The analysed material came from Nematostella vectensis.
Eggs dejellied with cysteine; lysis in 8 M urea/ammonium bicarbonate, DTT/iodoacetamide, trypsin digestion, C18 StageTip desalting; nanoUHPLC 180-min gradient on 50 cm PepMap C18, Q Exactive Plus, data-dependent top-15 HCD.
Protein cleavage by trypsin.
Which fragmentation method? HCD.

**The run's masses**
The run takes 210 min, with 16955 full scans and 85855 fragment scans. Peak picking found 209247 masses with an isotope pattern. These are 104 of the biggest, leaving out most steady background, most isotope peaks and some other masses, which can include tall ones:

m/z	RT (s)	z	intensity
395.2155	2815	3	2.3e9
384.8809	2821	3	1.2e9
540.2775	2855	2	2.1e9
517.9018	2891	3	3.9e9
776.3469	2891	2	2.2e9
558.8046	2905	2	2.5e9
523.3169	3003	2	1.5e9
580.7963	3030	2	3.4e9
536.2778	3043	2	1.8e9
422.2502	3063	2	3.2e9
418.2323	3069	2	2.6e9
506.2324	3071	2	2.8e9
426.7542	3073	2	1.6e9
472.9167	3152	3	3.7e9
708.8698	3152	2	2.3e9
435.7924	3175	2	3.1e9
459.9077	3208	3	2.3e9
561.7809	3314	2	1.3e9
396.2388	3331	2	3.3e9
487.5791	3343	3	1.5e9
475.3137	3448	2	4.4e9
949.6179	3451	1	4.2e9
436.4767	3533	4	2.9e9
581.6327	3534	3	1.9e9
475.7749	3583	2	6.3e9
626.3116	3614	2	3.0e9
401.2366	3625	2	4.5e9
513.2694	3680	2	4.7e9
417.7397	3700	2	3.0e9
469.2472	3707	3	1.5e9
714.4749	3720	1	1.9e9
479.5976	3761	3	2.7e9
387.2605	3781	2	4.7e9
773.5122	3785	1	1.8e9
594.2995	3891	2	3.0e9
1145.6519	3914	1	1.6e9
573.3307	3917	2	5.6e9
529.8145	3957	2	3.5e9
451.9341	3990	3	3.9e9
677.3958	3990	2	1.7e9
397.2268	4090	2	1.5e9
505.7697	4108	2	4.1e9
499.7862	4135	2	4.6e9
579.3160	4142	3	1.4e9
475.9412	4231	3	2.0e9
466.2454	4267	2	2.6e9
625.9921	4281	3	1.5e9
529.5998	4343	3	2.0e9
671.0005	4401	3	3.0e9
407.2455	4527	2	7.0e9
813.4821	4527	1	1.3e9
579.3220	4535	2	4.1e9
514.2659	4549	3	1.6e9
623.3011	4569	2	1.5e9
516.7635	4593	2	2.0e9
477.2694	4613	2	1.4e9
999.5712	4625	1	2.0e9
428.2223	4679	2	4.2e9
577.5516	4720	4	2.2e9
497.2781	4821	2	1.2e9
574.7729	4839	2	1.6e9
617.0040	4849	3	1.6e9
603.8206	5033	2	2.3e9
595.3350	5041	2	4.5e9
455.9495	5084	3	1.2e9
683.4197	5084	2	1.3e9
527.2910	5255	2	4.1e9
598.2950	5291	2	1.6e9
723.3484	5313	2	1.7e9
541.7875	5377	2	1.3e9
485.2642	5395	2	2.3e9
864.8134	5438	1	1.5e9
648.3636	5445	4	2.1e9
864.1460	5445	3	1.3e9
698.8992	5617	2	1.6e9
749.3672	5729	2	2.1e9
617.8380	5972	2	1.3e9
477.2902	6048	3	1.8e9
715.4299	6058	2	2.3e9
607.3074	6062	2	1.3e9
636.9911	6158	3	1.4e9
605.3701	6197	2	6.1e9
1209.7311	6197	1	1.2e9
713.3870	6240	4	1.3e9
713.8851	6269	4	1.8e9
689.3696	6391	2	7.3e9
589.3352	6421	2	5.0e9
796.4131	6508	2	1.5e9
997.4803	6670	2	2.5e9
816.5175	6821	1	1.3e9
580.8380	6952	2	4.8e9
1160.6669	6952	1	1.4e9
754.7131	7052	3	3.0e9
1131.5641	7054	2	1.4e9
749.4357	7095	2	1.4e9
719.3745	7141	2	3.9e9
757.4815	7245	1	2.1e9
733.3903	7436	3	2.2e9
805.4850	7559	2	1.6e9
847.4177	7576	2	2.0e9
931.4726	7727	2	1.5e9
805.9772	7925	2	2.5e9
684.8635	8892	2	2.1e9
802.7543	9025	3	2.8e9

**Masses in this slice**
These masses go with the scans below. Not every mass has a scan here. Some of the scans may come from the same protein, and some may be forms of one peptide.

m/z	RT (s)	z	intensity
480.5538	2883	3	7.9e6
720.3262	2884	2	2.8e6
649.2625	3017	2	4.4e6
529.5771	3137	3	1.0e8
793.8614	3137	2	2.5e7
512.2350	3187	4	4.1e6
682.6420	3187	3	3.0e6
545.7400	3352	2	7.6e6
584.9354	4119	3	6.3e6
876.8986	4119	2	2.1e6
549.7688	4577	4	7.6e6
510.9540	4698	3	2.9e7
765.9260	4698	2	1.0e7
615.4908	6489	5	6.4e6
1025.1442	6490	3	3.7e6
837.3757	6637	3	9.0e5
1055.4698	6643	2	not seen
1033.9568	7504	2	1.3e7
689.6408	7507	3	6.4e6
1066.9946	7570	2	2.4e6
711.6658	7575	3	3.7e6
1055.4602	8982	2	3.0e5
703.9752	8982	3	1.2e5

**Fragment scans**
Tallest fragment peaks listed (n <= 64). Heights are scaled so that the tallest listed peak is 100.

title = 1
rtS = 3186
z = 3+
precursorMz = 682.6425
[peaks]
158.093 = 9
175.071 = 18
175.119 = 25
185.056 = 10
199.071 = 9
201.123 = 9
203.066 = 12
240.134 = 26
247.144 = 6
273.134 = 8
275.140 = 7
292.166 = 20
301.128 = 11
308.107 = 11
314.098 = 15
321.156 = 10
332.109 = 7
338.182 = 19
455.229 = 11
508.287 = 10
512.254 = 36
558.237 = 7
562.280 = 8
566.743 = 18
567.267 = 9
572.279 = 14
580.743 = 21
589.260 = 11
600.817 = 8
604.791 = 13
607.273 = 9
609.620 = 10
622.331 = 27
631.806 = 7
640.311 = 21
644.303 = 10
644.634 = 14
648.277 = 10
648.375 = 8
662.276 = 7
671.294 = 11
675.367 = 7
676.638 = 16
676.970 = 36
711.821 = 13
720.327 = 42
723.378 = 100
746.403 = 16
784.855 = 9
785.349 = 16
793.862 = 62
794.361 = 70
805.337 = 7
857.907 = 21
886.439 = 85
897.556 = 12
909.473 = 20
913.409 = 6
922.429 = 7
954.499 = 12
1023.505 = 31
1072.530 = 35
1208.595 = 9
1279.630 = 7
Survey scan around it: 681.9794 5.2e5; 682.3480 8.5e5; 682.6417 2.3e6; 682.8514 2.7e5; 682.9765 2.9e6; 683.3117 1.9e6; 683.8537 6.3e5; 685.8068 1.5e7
Peak assignments: 175.119 is y1 +R | 338.182 is y2 +Y | 508.287 is y4 +AV | 622.331 is y5 +N | 723.378 is y6 +T | 886.439 is y7 +Y | 1023.505 is y8 +H | 512.254 is y8++ | 604.791 is y10++ +GQ | 1279.630 is y11 +A | 640.311 is y11++ | 720.327 is y12++ +C[+57.0215] | 793.862 is y13++ +F | 857.907 is y14++ +K | 572.279 is y14+++ | 922.429 is y15++ +E | 644.303 is y16+++ +S | 203.066 is b2 +DS | 332.109 is b3 +E | 607.273 is b5 +KF | 580.743 is b10++ | 662.276 is b11++ +Y | 805.337 is b14++ +TNA | 158.093 is y1-NH3 | 321.156 is y2-NH3 | 631.806 is y11-NH3++ | 711.821 is y12-NH3++ | 784.855 is y13-H2O++ | 785.349 is y13-NH3++ | 185.056 is b2-H2O | 314.098 is b3-H2O | 589.260 is b5-H2O | 175.071 is a2 | 676.638 is precursor-H2O+++ | 676.970 is precursor-NH3+++ | 273.134 is int. HY-CO | 301.128 is int. HY | 308.107 is int. FC[+57.0215] | 644.634 is y16+++ 13C | 794.361 is y13++ 13C
Match: DSEKFC[+57.0215]AGQHYTNAVYR
Estimated confidence: firm

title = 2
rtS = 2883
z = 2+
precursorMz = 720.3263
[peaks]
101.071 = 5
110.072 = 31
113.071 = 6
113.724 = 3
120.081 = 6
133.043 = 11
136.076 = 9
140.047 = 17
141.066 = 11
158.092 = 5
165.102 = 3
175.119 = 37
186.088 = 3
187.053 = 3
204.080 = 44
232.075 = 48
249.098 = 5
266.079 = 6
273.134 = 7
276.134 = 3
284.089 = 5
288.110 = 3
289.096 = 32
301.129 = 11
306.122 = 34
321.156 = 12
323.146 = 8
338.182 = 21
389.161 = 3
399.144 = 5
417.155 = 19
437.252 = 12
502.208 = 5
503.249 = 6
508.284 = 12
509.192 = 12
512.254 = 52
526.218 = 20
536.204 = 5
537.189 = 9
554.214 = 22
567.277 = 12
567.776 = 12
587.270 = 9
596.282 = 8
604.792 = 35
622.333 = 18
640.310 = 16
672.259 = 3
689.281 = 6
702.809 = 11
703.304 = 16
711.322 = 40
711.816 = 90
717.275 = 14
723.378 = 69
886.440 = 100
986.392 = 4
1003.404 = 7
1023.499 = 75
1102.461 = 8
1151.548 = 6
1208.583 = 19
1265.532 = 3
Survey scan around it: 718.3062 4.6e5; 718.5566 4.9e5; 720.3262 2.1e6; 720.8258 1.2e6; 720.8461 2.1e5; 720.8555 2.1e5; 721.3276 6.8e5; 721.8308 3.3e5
Against scan 1, this peptide measures about 606.27 Da lighter. The peaks in common include that scan's y4, y5, y6, y7, y8, y8++, y10++ and y11++. Moved by the same mass, divided by the ion's charge: scan 1's b14++ to 502.208 (b9++ here).
Peak assignments: 175.119 is y1 +R | 338.182 is y2 +Y | 437.252 is y3 +V | 508.284 is y4 +A | 622.333 is y5 +N | 723.378 is y6 +T | 886.440 is y7 +Y | 1023.499 is y8 +H | 512.254 is y8++ | 1151.548 is y9 +Q | 1208.583 is y10 +G | 604.792 is y10++ | 640.310 is y11++ +A | 232.075 is b2 +C[+57.0215]A | 289.096 is b3 +G | 417.155 is b4 +Q | 554.214 is b5 +H | 717.275 is b6 +Y | 1003.404 is b9 +TNA | 502.208 is b9++ | 1102.461 is b10 +V | 1265.532 is b11 +Y | 158.092 is y1-NH3 | 321.156 is y2-NH3 | 503.249 is y8-H2O++ | 567.277 is y9-H2O++ | 567.776 is y9-NH3++ | 596.282 is y10-NH3++ | 399.144 is b4-H2O | 536.204 is b5-H2O | 537.189 is b5-NH3 | 133.043 is a1 | 204.080 is a2 | 389.161 is a4 | 526.218 is a5 | 689.281 is a6 | 711.322 is precursor-H2O++ | 711.816 is precursor-NH3++ | 186.088 is int. GQ | 273.134 is int. HY-CO | 301.129 is int. HY | 323.146 is int. GQH | 101.071 is immonium Q | 110.072 is immonium H | 136.076 is immonium Y
Match: C[+57.0215]AGQHYTNAVYR
Estimated confidence: firm

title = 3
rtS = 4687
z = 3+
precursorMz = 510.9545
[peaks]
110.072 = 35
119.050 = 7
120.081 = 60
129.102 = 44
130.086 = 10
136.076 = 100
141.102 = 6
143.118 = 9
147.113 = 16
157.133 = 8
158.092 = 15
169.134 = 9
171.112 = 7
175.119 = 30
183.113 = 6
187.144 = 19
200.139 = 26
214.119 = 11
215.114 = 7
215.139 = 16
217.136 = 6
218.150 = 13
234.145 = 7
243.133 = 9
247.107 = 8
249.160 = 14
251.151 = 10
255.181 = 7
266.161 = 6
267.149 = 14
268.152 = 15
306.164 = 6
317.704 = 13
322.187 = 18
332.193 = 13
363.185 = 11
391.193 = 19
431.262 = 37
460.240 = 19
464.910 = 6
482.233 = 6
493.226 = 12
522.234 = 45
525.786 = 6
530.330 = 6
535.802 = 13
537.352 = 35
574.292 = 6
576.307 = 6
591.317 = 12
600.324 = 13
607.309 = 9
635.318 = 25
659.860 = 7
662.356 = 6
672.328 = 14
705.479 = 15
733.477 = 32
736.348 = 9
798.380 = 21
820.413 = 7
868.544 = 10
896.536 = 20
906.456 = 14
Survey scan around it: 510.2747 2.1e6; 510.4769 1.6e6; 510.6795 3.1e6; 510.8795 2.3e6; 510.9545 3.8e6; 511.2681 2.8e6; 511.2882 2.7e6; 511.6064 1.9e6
Peak assignments: 175.119 is y1 +R | 391.193 is y3 +TD | 522.234 is y4 +M | 635.318 is y5 +I | 798.380 is y6 +Y | 171.112 is b2 +VA | 537.352 is b5 +RPL | 317.704 is b6++ +P | 733.477 is b7 +V | 896.536 is b8 +Y | 158.092 is y1-NH3 | 143.118 is a2 | 705.479 is a7 | 868.544 is a8 | 136.076 is immonium Y
Match: VARPLPVYIMTDR
Estimated confidence: firm

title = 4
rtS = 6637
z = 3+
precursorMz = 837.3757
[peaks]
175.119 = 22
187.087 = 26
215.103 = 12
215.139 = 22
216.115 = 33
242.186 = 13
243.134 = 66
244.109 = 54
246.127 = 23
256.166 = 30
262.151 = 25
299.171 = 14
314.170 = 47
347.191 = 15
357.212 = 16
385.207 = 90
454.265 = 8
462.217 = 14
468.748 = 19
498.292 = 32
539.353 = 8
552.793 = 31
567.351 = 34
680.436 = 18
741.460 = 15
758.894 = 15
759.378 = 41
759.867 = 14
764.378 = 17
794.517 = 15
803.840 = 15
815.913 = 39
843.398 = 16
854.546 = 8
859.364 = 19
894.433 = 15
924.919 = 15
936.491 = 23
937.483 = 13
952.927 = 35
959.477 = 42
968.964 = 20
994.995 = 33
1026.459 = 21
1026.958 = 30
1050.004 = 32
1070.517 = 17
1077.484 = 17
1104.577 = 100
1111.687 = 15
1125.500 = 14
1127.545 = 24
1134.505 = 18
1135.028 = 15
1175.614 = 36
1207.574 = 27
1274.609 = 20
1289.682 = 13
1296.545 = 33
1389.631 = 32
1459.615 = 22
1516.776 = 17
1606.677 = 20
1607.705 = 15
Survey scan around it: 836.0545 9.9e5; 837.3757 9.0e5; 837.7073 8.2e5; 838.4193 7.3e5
Peak assignments: 347.191 is y3 +AEK | 462.217 is y4 +D | 764.378 is y7 +SSK | 1296.545 is y11 | 1459.615 is y12 +Y | 1606.677 is y13 +F | 803.840 is y13++ | 952.927 is y16++ +GLQ | 1026.459 is y17++ +F | 244.109 is b2 +GW | 859.364 is y14-NH3++ | 1125.500 is y19-NH3++ | 216.115 is a2 | 1026.958 is y17++ 13C
Match: GWNTFGLQFYGEC[+57.0215]WSSKDAEK
Estimated confidence: good

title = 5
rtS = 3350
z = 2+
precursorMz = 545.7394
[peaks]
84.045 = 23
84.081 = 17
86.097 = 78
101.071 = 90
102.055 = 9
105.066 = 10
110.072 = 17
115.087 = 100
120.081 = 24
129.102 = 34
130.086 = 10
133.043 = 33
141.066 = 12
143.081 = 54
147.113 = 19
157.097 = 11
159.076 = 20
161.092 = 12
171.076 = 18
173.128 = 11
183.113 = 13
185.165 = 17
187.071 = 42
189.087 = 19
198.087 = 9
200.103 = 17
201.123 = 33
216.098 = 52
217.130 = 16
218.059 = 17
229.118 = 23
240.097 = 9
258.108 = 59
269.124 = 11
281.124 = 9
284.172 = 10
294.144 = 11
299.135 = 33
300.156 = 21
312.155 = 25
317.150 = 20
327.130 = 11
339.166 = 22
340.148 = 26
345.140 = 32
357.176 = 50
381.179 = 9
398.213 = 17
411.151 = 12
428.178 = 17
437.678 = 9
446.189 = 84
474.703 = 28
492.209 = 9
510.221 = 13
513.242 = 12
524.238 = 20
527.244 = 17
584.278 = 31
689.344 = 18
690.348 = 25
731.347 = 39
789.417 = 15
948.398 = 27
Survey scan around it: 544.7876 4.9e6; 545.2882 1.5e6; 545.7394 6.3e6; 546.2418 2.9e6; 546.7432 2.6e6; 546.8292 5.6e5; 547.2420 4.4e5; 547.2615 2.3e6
Peak assignments: 147.113 is y1 +K | 284.172 is y2 +H | 398.213 is y3 +N | 513.242 is y4 +D | 584.278 is y5 +A | 731.347 is y6 +F | 446.189 is y7++ +C[+57.0215] | 948.398 is y8 +G | 474.703 is y8++ | 143.081 is b1 +[+43.0058]-V | 200.103 is b2 +G | 129.102 is y1-H2O | 130.086 is y1-NH3 | 437.678 is y7-NH3++ | 115.087 is a1 | 84.081 is immonium K-NH3 | 110.072 is immonium H | 120.081 is immonium F | 133.043 is immonium C(cam)
Match: [+43.0058]-VGC[+57.0215]FADNHK
Estimated confidence: good

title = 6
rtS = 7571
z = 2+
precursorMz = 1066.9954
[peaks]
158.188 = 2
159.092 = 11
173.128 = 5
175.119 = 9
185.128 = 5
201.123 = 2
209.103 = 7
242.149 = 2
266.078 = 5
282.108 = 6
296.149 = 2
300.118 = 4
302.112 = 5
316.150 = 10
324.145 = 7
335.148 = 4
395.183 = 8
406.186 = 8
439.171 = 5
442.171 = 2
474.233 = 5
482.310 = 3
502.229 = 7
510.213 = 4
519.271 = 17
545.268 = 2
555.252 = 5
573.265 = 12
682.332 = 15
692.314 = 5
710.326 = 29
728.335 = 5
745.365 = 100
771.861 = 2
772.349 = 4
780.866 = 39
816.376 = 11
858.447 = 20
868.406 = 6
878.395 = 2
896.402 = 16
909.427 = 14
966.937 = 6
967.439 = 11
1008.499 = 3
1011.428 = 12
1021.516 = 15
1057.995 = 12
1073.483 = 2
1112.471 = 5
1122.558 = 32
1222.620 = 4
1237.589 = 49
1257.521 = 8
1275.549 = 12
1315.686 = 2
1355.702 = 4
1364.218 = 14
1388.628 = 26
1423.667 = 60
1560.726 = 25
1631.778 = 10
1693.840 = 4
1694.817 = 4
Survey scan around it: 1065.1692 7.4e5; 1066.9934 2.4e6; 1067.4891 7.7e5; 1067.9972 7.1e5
Peak assignments: 175.119 is y1 +R | 335.148 is y2 +C[+57.0215] | 406.186 is y3 +A | 519.271 is y4 +L | 745.365 is y6 +PE | 858.447 is y7 +I | 1021.516 is y8 +Y | 1122.558 is y9 +T | 1237.589 is y10 +D | 1423.667 is y11 +W | 1560.726 is y12 +H | 780.866 is y12++ | 1631.778 is y13 +A | 816.376 is y13++ | 909.427 is y14++ +W | 966.937 is y15++ +D | 201.123 is b2 +SI | 316.150 is b3 +D | 502.229 is b4 +W | 573.265 is b5 +A | 710.326 is b6 +H | 896.402 is b7 +W | 1011.428 is b8 +D | 1112.471 is b9 +T | 1275.549 is b10 +Y | 1388.628 is b11 +I | 728.335 is y6-NH3 | 771.861 is y12-H2O++ | 772.349 is y12-NH3++ | 555.252 is b5-H2O | 692.314 is b6-H2O | 878.395 is b7-H2O | 1257.521 is b10-H2O | 173.128 is a2 | 474.233 is a4 | 545.268 is a5 | 682.332 is a6 | 868.406 is a7 | 1057.995 is precursor-H2O++ | 185.128 is int. LA | 209.103 is int. AH | 296.149 is int. HW-CO | 302.112 is int. DW | 324.145 is int. HW | 395.183 is int. WAH | 439.171 is int. HWD | 510.213 is int. DWAH | 159.092 is immonium W | 967.439 is y15++ 13C
Match: SIDWAHWDTYIPELAC[+57.0215]R
Estimated confidence: firm

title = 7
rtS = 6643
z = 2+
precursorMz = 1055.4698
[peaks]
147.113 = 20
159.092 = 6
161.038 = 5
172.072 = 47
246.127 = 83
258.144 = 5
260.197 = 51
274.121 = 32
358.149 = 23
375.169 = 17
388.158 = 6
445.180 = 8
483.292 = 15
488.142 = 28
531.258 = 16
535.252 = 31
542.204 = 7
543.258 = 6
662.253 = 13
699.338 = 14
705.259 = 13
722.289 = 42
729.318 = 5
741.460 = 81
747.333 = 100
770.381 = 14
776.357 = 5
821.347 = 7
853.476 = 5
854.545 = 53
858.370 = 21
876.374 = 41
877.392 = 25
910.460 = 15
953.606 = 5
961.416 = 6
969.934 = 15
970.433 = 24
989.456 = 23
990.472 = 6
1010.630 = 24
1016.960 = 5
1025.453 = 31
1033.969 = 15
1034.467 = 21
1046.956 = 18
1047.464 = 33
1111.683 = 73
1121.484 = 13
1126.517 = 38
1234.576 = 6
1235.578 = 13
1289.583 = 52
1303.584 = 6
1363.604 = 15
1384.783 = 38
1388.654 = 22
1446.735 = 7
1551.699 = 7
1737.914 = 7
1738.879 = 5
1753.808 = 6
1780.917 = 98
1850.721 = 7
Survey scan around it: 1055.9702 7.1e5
Peak assignments: 147.113 is y1 +K | 260.197 is y2 +L | 535.252 is y4 +C[+57.0215]D | 747.333 is y6 +PD | 876.374 is y7 +E | 989.456 is y8 +I | 1126.517 is y9 +H | 1289.583 is y10 +Y | 1388.654 is y11 +V | 1551.699 is y12 +Y | 776.357 is y12++ | 969.934 is y15++ +WSN | 172.072 is b1 +[+43.0058]-Q | 358.149 is b2 +W | 445.180 is b3 +S | 722.289 is b5 +NY | 821.347 is b6 +V | 1121.484 is b8 +YH | 1234.576 is b9 +I | 1363.604 is b10 +E | 1850.721 is b14 | 729.318 is y6-H2O | 858.370 is y7-H2O | 961.416 is y15-NH3++ | 542.204 is b4-NH3 | 705.259 is b5-NH3 | 1046.956 is precursor-NH3++ | 388.158 is int. WSN | 488.142 is int. PDC[+57.0215]D | 543.258 is int. YHIE | 159.092 is immonium W | 970.433 is y15++ 13C | 1047.464 is precursor-NH3++ 13C
Match: [+43.0058]-QWSNYVYHIEPDC[+57.0215]DLK
Estimated confidence: good

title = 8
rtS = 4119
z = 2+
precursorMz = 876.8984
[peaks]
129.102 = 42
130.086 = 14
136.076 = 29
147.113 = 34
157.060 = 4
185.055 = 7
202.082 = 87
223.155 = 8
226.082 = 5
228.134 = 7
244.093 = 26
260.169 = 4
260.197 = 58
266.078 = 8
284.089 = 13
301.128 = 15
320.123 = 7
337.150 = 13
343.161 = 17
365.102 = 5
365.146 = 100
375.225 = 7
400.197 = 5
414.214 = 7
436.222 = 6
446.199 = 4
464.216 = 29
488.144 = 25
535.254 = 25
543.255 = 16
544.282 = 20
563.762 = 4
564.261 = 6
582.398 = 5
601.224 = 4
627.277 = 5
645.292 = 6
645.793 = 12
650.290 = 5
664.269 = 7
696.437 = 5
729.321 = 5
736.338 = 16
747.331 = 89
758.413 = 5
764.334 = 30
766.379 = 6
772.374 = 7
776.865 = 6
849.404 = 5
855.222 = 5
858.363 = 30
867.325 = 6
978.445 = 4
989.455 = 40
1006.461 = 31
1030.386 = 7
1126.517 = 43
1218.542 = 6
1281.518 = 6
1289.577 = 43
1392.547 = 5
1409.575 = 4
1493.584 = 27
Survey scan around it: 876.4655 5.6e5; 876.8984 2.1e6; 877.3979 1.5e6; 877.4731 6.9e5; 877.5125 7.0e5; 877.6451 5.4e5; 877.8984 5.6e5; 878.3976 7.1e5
Against scan 7, this peptide measures about 357.14 Da lighter. The peaks in common include scan 7's y1, y2, y4, y6, y8, y9 and y10. Moved by the same mass: scan 7's b5 to 365.146 (b3 here), b6 to 464.216 (b4 here), b8 to 764.334 (b6 here), b10 to 1006.461 (b8 here), b14 to 1493.584 (b12 here).
Peak assignments: 147.113 is y1 +K | 260.197 is y2 +L | 375.225 is y3 +D | 535.254 is y4 +C[+57.0215] | 747.331 is y6 +PD | 989.455 is y8 +IE | 1126.517 is y9 +H | 563.762 is y9++ | 1289.577 is y10 +Y | 645.292 is y10++ | 202.082 is b2 +SN | 365.146 is b3 +Y | 464.216 is b4 +V | 627.277 is b5 +Y | 764.334 is b6 +H | 1006.461 is b8 +IE | 1218.542 is b10 +PD | 1493.584 is b12 +C[+57.0215]D | 129.102 is y1-H2O | 130.086 is y1-NH3 | 729.321 is y6-H2O | 858.363 is y7-H2O | 185.055 is b2-NH3 | 446.199 is b4-H2O | 543.255 is b9-H2O++ | 337.150 is a3 | 436.222 is a4 | 736.338 is a6 | 301.128 is int. YH | 400.197 is int. VYH | 414.214 is int. YHI | 488.144 is int. PDC[+57.0215]D | 601.224 is int. PDC[+57.0215]DL | 136.076 is immonium Y
Match: SNYVYHIEPDC[+57.0215]DLK
Estimated confidence: firm

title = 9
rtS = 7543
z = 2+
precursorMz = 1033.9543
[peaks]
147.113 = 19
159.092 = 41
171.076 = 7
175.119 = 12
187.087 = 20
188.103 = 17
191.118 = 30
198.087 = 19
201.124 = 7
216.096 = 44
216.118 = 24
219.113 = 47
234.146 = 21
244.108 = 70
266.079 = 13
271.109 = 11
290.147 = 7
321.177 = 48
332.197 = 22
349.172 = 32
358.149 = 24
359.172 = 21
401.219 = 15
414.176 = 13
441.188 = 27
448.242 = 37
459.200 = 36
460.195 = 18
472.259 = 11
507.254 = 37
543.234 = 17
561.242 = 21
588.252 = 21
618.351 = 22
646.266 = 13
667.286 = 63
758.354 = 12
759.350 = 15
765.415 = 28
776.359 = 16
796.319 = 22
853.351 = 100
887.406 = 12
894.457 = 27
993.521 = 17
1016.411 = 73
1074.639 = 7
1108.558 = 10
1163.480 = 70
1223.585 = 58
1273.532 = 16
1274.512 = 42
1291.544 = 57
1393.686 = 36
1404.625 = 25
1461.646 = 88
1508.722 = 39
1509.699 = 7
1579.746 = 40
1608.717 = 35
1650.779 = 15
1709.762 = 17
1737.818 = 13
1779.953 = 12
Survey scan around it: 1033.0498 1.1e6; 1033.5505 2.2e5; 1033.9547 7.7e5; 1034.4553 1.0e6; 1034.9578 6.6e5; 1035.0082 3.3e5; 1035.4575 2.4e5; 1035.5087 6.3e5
Relative to scan 4, the neutral mass is about 443.21 Da lighter. Shared peaks include scan 4's b2. Moved by the same mass: that scan's y11 to 853.351 (y7 here), y12 to 1016.411 (y8 here), y13 to 1163.480 (y9 here).
Peak assignments: 147.113 is y1 +K | 234.146 is y2 +S | 321.177 is y3 +S | 507.254 is y4 +W | 667.286 is y5 +C[+57.0215] | 796.319 is y6 +E | 853.351 is y7 +G | 1016.411 is y8 +Y | 1163.480 is y9 +F | 1291.544 is y10 +Q | 646.266 is y10++ | 1404.625 is y11 +L | 1461.646 is y12 +G | 1608.717 is y13 +F | 1709.762 is y14 +T | 244.108 is b2 +GW | 358.149 is b3 +N | 459.200 is b4 +T | 1273.532 is y10-H2O | 1274.512 is y10-NH3 | 441.188 is b4-H2O | 588.252 is b5-H2O | 758.354 is b7-H2O | 759.350 is b7-NH3 | 887.406 is b8-NH3 | 188.103 is int. NT-CO | 198.087 is int. NT-H2O | 216.096 is int. NT | 159.092 is immonium W
Match: GWNTFGLQFYGEC[+57.0215]WSSK
Estimated confidence: firm

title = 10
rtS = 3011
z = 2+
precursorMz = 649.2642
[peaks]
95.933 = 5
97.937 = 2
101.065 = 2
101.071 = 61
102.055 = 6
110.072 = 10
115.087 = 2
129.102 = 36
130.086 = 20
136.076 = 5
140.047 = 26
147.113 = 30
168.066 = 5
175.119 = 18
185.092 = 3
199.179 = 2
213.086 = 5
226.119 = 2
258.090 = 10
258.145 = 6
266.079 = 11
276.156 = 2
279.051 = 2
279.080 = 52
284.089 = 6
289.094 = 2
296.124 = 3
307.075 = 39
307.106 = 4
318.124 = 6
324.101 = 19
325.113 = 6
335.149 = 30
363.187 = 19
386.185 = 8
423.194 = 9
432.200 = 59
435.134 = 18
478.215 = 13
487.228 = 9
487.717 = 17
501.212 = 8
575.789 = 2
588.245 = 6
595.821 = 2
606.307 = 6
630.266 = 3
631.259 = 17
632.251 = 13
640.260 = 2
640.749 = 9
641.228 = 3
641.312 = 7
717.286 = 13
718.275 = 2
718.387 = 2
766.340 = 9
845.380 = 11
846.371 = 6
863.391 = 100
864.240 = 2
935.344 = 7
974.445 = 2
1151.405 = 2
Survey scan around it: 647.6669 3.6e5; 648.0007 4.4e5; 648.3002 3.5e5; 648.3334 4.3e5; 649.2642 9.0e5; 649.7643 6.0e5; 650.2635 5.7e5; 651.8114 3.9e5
Peak assignments: 147.113 is y1 +K | 276.156 is y2 +E | 363.187 is y3 +S | 478.215 is y4 +D | 606.307 is y5 +K | 766.340 is y6 +C[+57.0215] | 863.391 is y7 +P | 432.200 is y7++ | 307.075 is b2 +C[+39.9949]Y | 435.134 is b3 +Q | 935.344 is b7 | 1151.405 is b9 +SE | 129.102 is y1-H2O | 130.086 is y1-NH3 | 258.145 is y2-H2O | 845.380 is y7-H2O | 846.371 is y7-NH3 | 423.194 is y7-H2O++ | 487.228 is y8-H2O++ | 487.717 is y8-NH3++ | 279.080 is a2 | 640.260 is precursor-H2O++ | 640.749 is precursor-NH3++ | 226.119 is int. QP | 258.090 is int. PC[+57.0215] | 386.185 is int. PC[+57.0215]K | 501.212 is int. PC[+57.0215]KD | 588.245 is int. PC[+57.0215]KDS | 717.286 is int. PC[+57.0215]KDSE | 101.071 is immonium Q | 102.055 is immonium E | 136.076 is immonium Y
Match: C[+39.9949]YQPC[+57.0215]KDSEK
Estimated confidence: fair

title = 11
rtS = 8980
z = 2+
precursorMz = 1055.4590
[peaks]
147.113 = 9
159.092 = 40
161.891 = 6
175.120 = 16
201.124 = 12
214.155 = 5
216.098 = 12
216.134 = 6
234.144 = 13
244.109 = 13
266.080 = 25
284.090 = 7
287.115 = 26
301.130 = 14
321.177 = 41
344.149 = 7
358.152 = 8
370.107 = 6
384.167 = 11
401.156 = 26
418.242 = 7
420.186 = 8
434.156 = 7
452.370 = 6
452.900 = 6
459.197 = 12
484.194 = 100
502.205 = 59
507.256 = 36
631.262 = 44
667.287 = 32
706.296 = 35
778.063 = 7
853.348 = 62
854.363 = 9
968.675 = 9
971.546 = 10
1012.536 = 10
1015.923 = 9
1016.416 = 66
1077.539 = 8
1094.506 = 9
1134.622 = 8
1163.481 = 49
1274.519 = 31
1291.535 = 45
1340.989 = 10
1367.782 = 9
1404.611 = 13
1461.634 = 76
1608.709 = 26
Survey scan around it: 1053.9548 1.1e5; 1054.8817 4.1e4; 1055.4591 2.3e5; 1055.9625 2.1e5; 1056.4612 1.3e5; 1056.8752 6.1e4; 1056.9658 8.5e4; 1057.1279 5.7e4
Compared with scan 9, this peptide measures about 43.01 Da heavier. The peaks in common include scan 9's y5, y7, y8, y9, y10, y11, y12 and y13. Shifted by that mass: that scan's b2 to 287.115, b3 to 401.156, b4 to 502.205.
Peak assignments: 147.113 is y1 +K | 234.144 is y2 +S | 321.177 is y3 +S | 507.256 is y4 +W | 667.287 is y5 +C[+57.0215] | 853.348 is y7 +GE | 1016.416 is y8 +Y | 1163.481 is y9 +F | 1291.535 is y10 +Q | 1404.611 is y11 +L | 1461.634 is y12 +G | 1608.709 is y13 +F | 287.115 is b2 +[+43.0058]-GW | 401.156 is b3 +N | 502.205 is b4 +T | 706.296 is b6 +FG | 1094.506 is b9 +LQF | 216.134 is y2-H2O | 1274.519 is y10-NH3 | 484.194 is b4-H2O | 631.262 is b5-H2O | 216.098 is int. NT | 301.130 is int. WN | 420.186 is int. NTFG | 159.092 is immonium W
Match: [+43.0058]-GWNTFGLQFYGEC[+57.0215]WSSK
Estimated confidence: good

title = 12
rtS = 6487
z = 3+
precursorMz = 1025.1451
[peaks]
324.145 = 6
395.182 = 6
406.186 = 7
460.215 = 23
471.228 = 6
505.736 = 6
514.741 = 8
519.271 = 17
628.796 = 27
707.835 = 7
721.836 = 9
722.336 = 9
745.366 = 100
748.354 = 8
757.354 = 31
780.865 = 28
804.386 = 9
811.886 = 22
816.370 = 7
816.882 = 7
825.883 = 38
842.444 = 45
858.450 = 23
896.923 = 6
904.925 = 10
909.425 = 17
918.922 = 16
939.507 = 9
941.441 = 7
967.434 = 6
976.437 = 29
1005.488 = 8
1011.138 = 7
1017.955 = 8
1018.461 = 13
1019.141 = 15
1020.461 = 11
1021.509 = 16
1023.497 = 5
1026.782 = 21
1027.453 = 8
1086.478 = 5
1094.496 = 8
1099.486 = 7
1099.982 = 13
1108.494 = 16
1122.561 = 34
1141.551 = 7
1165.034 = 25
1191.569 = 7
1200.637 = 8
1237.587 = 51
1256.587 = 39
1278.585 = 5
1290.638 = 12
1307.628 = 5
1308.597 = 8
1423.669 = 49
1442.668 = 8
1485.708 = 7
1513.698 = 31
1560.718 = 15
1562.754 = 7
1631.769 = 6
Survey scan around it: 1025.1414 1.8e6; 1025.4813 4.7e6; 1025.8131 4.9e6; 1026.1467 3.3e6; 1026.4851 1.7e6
Against scan 6, the neutral mass is about 940.44 Da heavier. Recurring here: that scan's y8, y9, y10, y11, y12, y12++, y13 and y14++. Moved by the same mass: that scan's b2 to 1141.551 (b11 here), b3 to 1256.587 (b12 here), b4 to 1442.668 (b13 here), b5 to 1513.698 (b14 here).
Peak assignments: 406.186 is y3 +AC[+57.0215]R | 519.271 is y4 +L | 745.366 is y6 +PE | 858.450 is y7 +I | 1021.509 is y8 +Y | 1122.561 is y9 +T | 1237.587 is y10 +D | 1423.669 is y11 +W | 1560.718 is y12 +H | 780.865 is y12++ | 1631.769 is y13 +A | 909.425 is y14++ +W | 460.215 is b4 | 804.386 is b8 | 941.441 is b9 +H | 471.228 is b9++ | 514.741 is b10++ +S | 1141.551 is b11 +I | 1256.587 is b12 +D | 628.796 is b12++ | 1442.668 is b13 +W | 721.836 is b13++ | 1513.698 is b14 +A | 757.354 is b14++ | 825.883 is b15++ +H | 918.922 is b16++ +W | 976.437 is b17++ +D | 1108.494 is b19++ +TY | 1165.034 is b20++ +I | 505.736 is b10-H2O++ | 748.354 is b14-H2O++ | 816.882 is b15-H2O++ | 967.434 is b17-H2O++ | 1017.955 is b18-H2O++ | 1099.486 is b19-H2O++ | 1099.982 is b19-NH3++ | 1485.708 is a14 | 1019.141 is precursor-H2O+++ | 324.145 is int. HW | 395.182 is int. WAH | 722.336 is b13++ 13C | 1018.461 is b18-H2O++ 13C
Match: SRTDISSGHSIDWAHWDTYIPELAC[+57.0215]R
Estimated confidence: firm

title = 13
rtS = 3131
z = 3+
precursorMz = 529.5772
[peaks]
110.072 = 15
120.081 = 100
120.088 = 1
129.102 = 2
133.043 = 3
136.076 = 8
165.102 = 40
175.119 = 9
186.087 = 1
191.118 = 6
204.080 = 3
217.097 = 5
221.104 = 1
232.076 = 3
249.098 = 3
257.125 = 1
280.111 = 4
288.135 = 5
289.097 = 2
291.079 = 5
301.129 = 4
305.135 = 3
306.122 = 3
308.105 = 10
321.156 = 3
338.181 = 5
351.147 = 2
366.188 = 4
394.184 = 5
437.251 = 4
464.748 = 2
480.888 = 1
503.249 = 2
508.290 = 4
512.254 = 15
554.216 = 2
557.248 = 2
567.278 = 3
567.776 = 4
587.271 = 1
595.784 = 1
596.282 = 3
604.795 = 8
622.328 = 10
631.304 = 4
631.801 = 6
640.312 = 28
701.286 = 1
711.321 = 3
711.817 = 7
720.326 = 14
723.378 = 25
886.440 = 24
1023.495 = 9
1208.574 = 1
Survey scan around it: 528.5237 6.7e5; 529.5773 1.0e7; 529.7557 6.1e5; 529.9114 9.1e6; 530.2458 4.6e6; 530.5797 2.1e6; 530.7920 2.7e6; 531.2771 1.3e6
Against scan 2, this peptide measures about 147.07 Da heavier. The peaks in common include that scan's y5, y6, y7, y8, y8++, y10, y10++ and y11++. Shifted by that mass: that scan's b5 to 701.286 (b6 here).
Peak assignments: 175.119 is y1 +R | 338.181 is y2 +Y | 437.251 is y3 +V | 508.290 is y4 +A | 622.328 is y5 +N | 723.378 is y6 +T | 886.440 is y7 +Y | 1023.495 is y8 +H | 512.254 is y8++ | 1208.574 is y10 +GQ | 604.795 is y10++ | 640.312 is y11++ +A | 720.326 is y12++ +C[+57.0215] | 308.105 is b2 +FC[+57.0215] | 701.286 is b6 | 351.147 is b6++ | 321.156 is y2-NH3 | 503.249 is y8-H2O++ | 567.278 is y9-H2O++ | 567.776 is y9-NH3++ | 595.784 is y10-H2O++ | 596.282 is y10-NH3++ | 631.304 is y11-H2O++ | 631.801 is y11-NH3++ | 711.321 is y12-H2O++ | 711.817 is y12-NH3++ | 280.111 is a2 | 186.087 is int. GQ | 204.080 is int. C[+57.0215]A-CO | 232.076 is int. C[+57.0215]A | 257.125 is int. AGQ | 289.097 is int. C[+57.0215]AG | 301.129 is int. HY | 394.184 is int. AGQH | 110.072 is immonium H | 120.081 is immonium F | 133.043 is immonium C(cam) | 136.076 is immonium Y
Match: FC[+57.0215]AGQHYTNAVYR
Estimated confidence: firm

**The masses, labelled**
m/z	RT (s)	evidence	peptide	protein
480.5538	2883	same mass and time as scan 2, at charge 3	C[+57.0215]AGQHYTNAVYR	Uncharacterized protein (A7S8B2)
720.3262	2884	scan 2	C[+57.0215]AGQHYTNAVYR	Uncharacterized protein (A7S8B2)
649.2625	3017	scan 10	C[+39.9949]YQPC[+57.0215]KDSEK (uncertain)	Uncharacterized protein (A7S8B2), if the peptide is right
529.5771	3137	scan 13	FC[+57.0215]AGQHYTNAVYR	Uncharacterized protein (A7S8B2)
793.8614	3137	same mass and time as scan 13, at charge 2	FC[+57.0215]AGQHYTNAVYR	Uncharacterized protein (A7S8B2)
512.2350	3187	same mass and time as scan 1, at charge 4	DSEKFC[+57.0215]AGQHYTNAVYR	Uncharacterized protein (A7S8B2)
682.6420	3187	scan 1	DSEKFC[+57.0215]AGQHYTNAVYR	Uncharacterized protein (A7S8B2)
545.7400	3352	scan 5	[+43.0058]-VGC[+57.0215]FADNHK	Uncharacterized protein (A7S8B2)
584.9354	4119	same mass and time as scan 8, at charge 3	SNYVYHIEPDC[+57.0215]DLK	Uncharacterized protein (A7S8B2)
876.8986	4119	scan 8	SNYVYHIEPDC[+57.0215]DLK	Uncharacterized protein (A7S8B2)
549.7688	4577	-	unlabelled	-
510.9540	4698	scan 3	VARPLPVYIMTDR	Uncharacterized protein (A7S8B2)
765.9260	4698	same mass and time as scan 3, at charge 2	VARPLPVYIMTDR	Uncharacterized protein (A7S8B2)
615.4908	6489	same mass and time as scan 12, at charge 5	SRTDISSGHSIDWAHWDTYIPELAC[+57.0215]R	Uncharacterized protein (A7S8B2)
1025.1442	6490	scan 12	SRTDISSGHSIDWAHWDTYIPELAC[+57.0215]R	Uncharacterized protein (A7S8B2)
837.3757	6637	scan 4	GWNTFGLQFYGEC[+57.0215]WSSKDAEK	Uncharacterized protein (A7S8B2)
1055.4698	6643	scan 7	[+43.0058]-QWSNYVYHIEPDC[+57.0215]DLK	Uncharacterized protein (A7S8B2)
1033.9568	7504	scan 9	GWNTFGLQFYGEC[+57.0215]WSSK	Uncharacterized protein (A7S8B2)
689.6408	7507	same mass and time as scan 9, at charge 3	GWNTFGLQFYGEC[+57.0215]WSSK	Uncharacterized protein (A7S8B2)
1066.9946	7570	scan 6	SIDWAHWDTYIPELAC[+57.0215]R	Uncharacterized protein (A7S8B2)
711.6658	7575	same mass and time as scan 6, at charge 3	SIDWAHWDTYIPELAC[+57.0215]R	Uncharacterized protein (A7S8B2)
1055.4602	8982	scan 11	[+43.0058]-GWNTFGLQFYGEC[+57.0215]WSSK	Uncharacterized protein (A7S8B2)
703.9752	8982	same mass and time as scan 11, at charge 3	[+43.0058]-GWNTFGLQFYGEC[+57.0215]WSSK	Uncharacterized protein (A7S8B2)

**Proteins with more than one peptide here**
- Scans 1, 2, 3, 4, 5, 6, 7, 8, 9, 11, 12 and 13: 11 peptides of Uncharacterized protein (NEMVEDRAFT_v1g243529, A7S8B2). These scans cover residues 188-203, 207-228, 231-256, 265-285 and 306-322 of its 361 residues. Scan 10 may belong here too.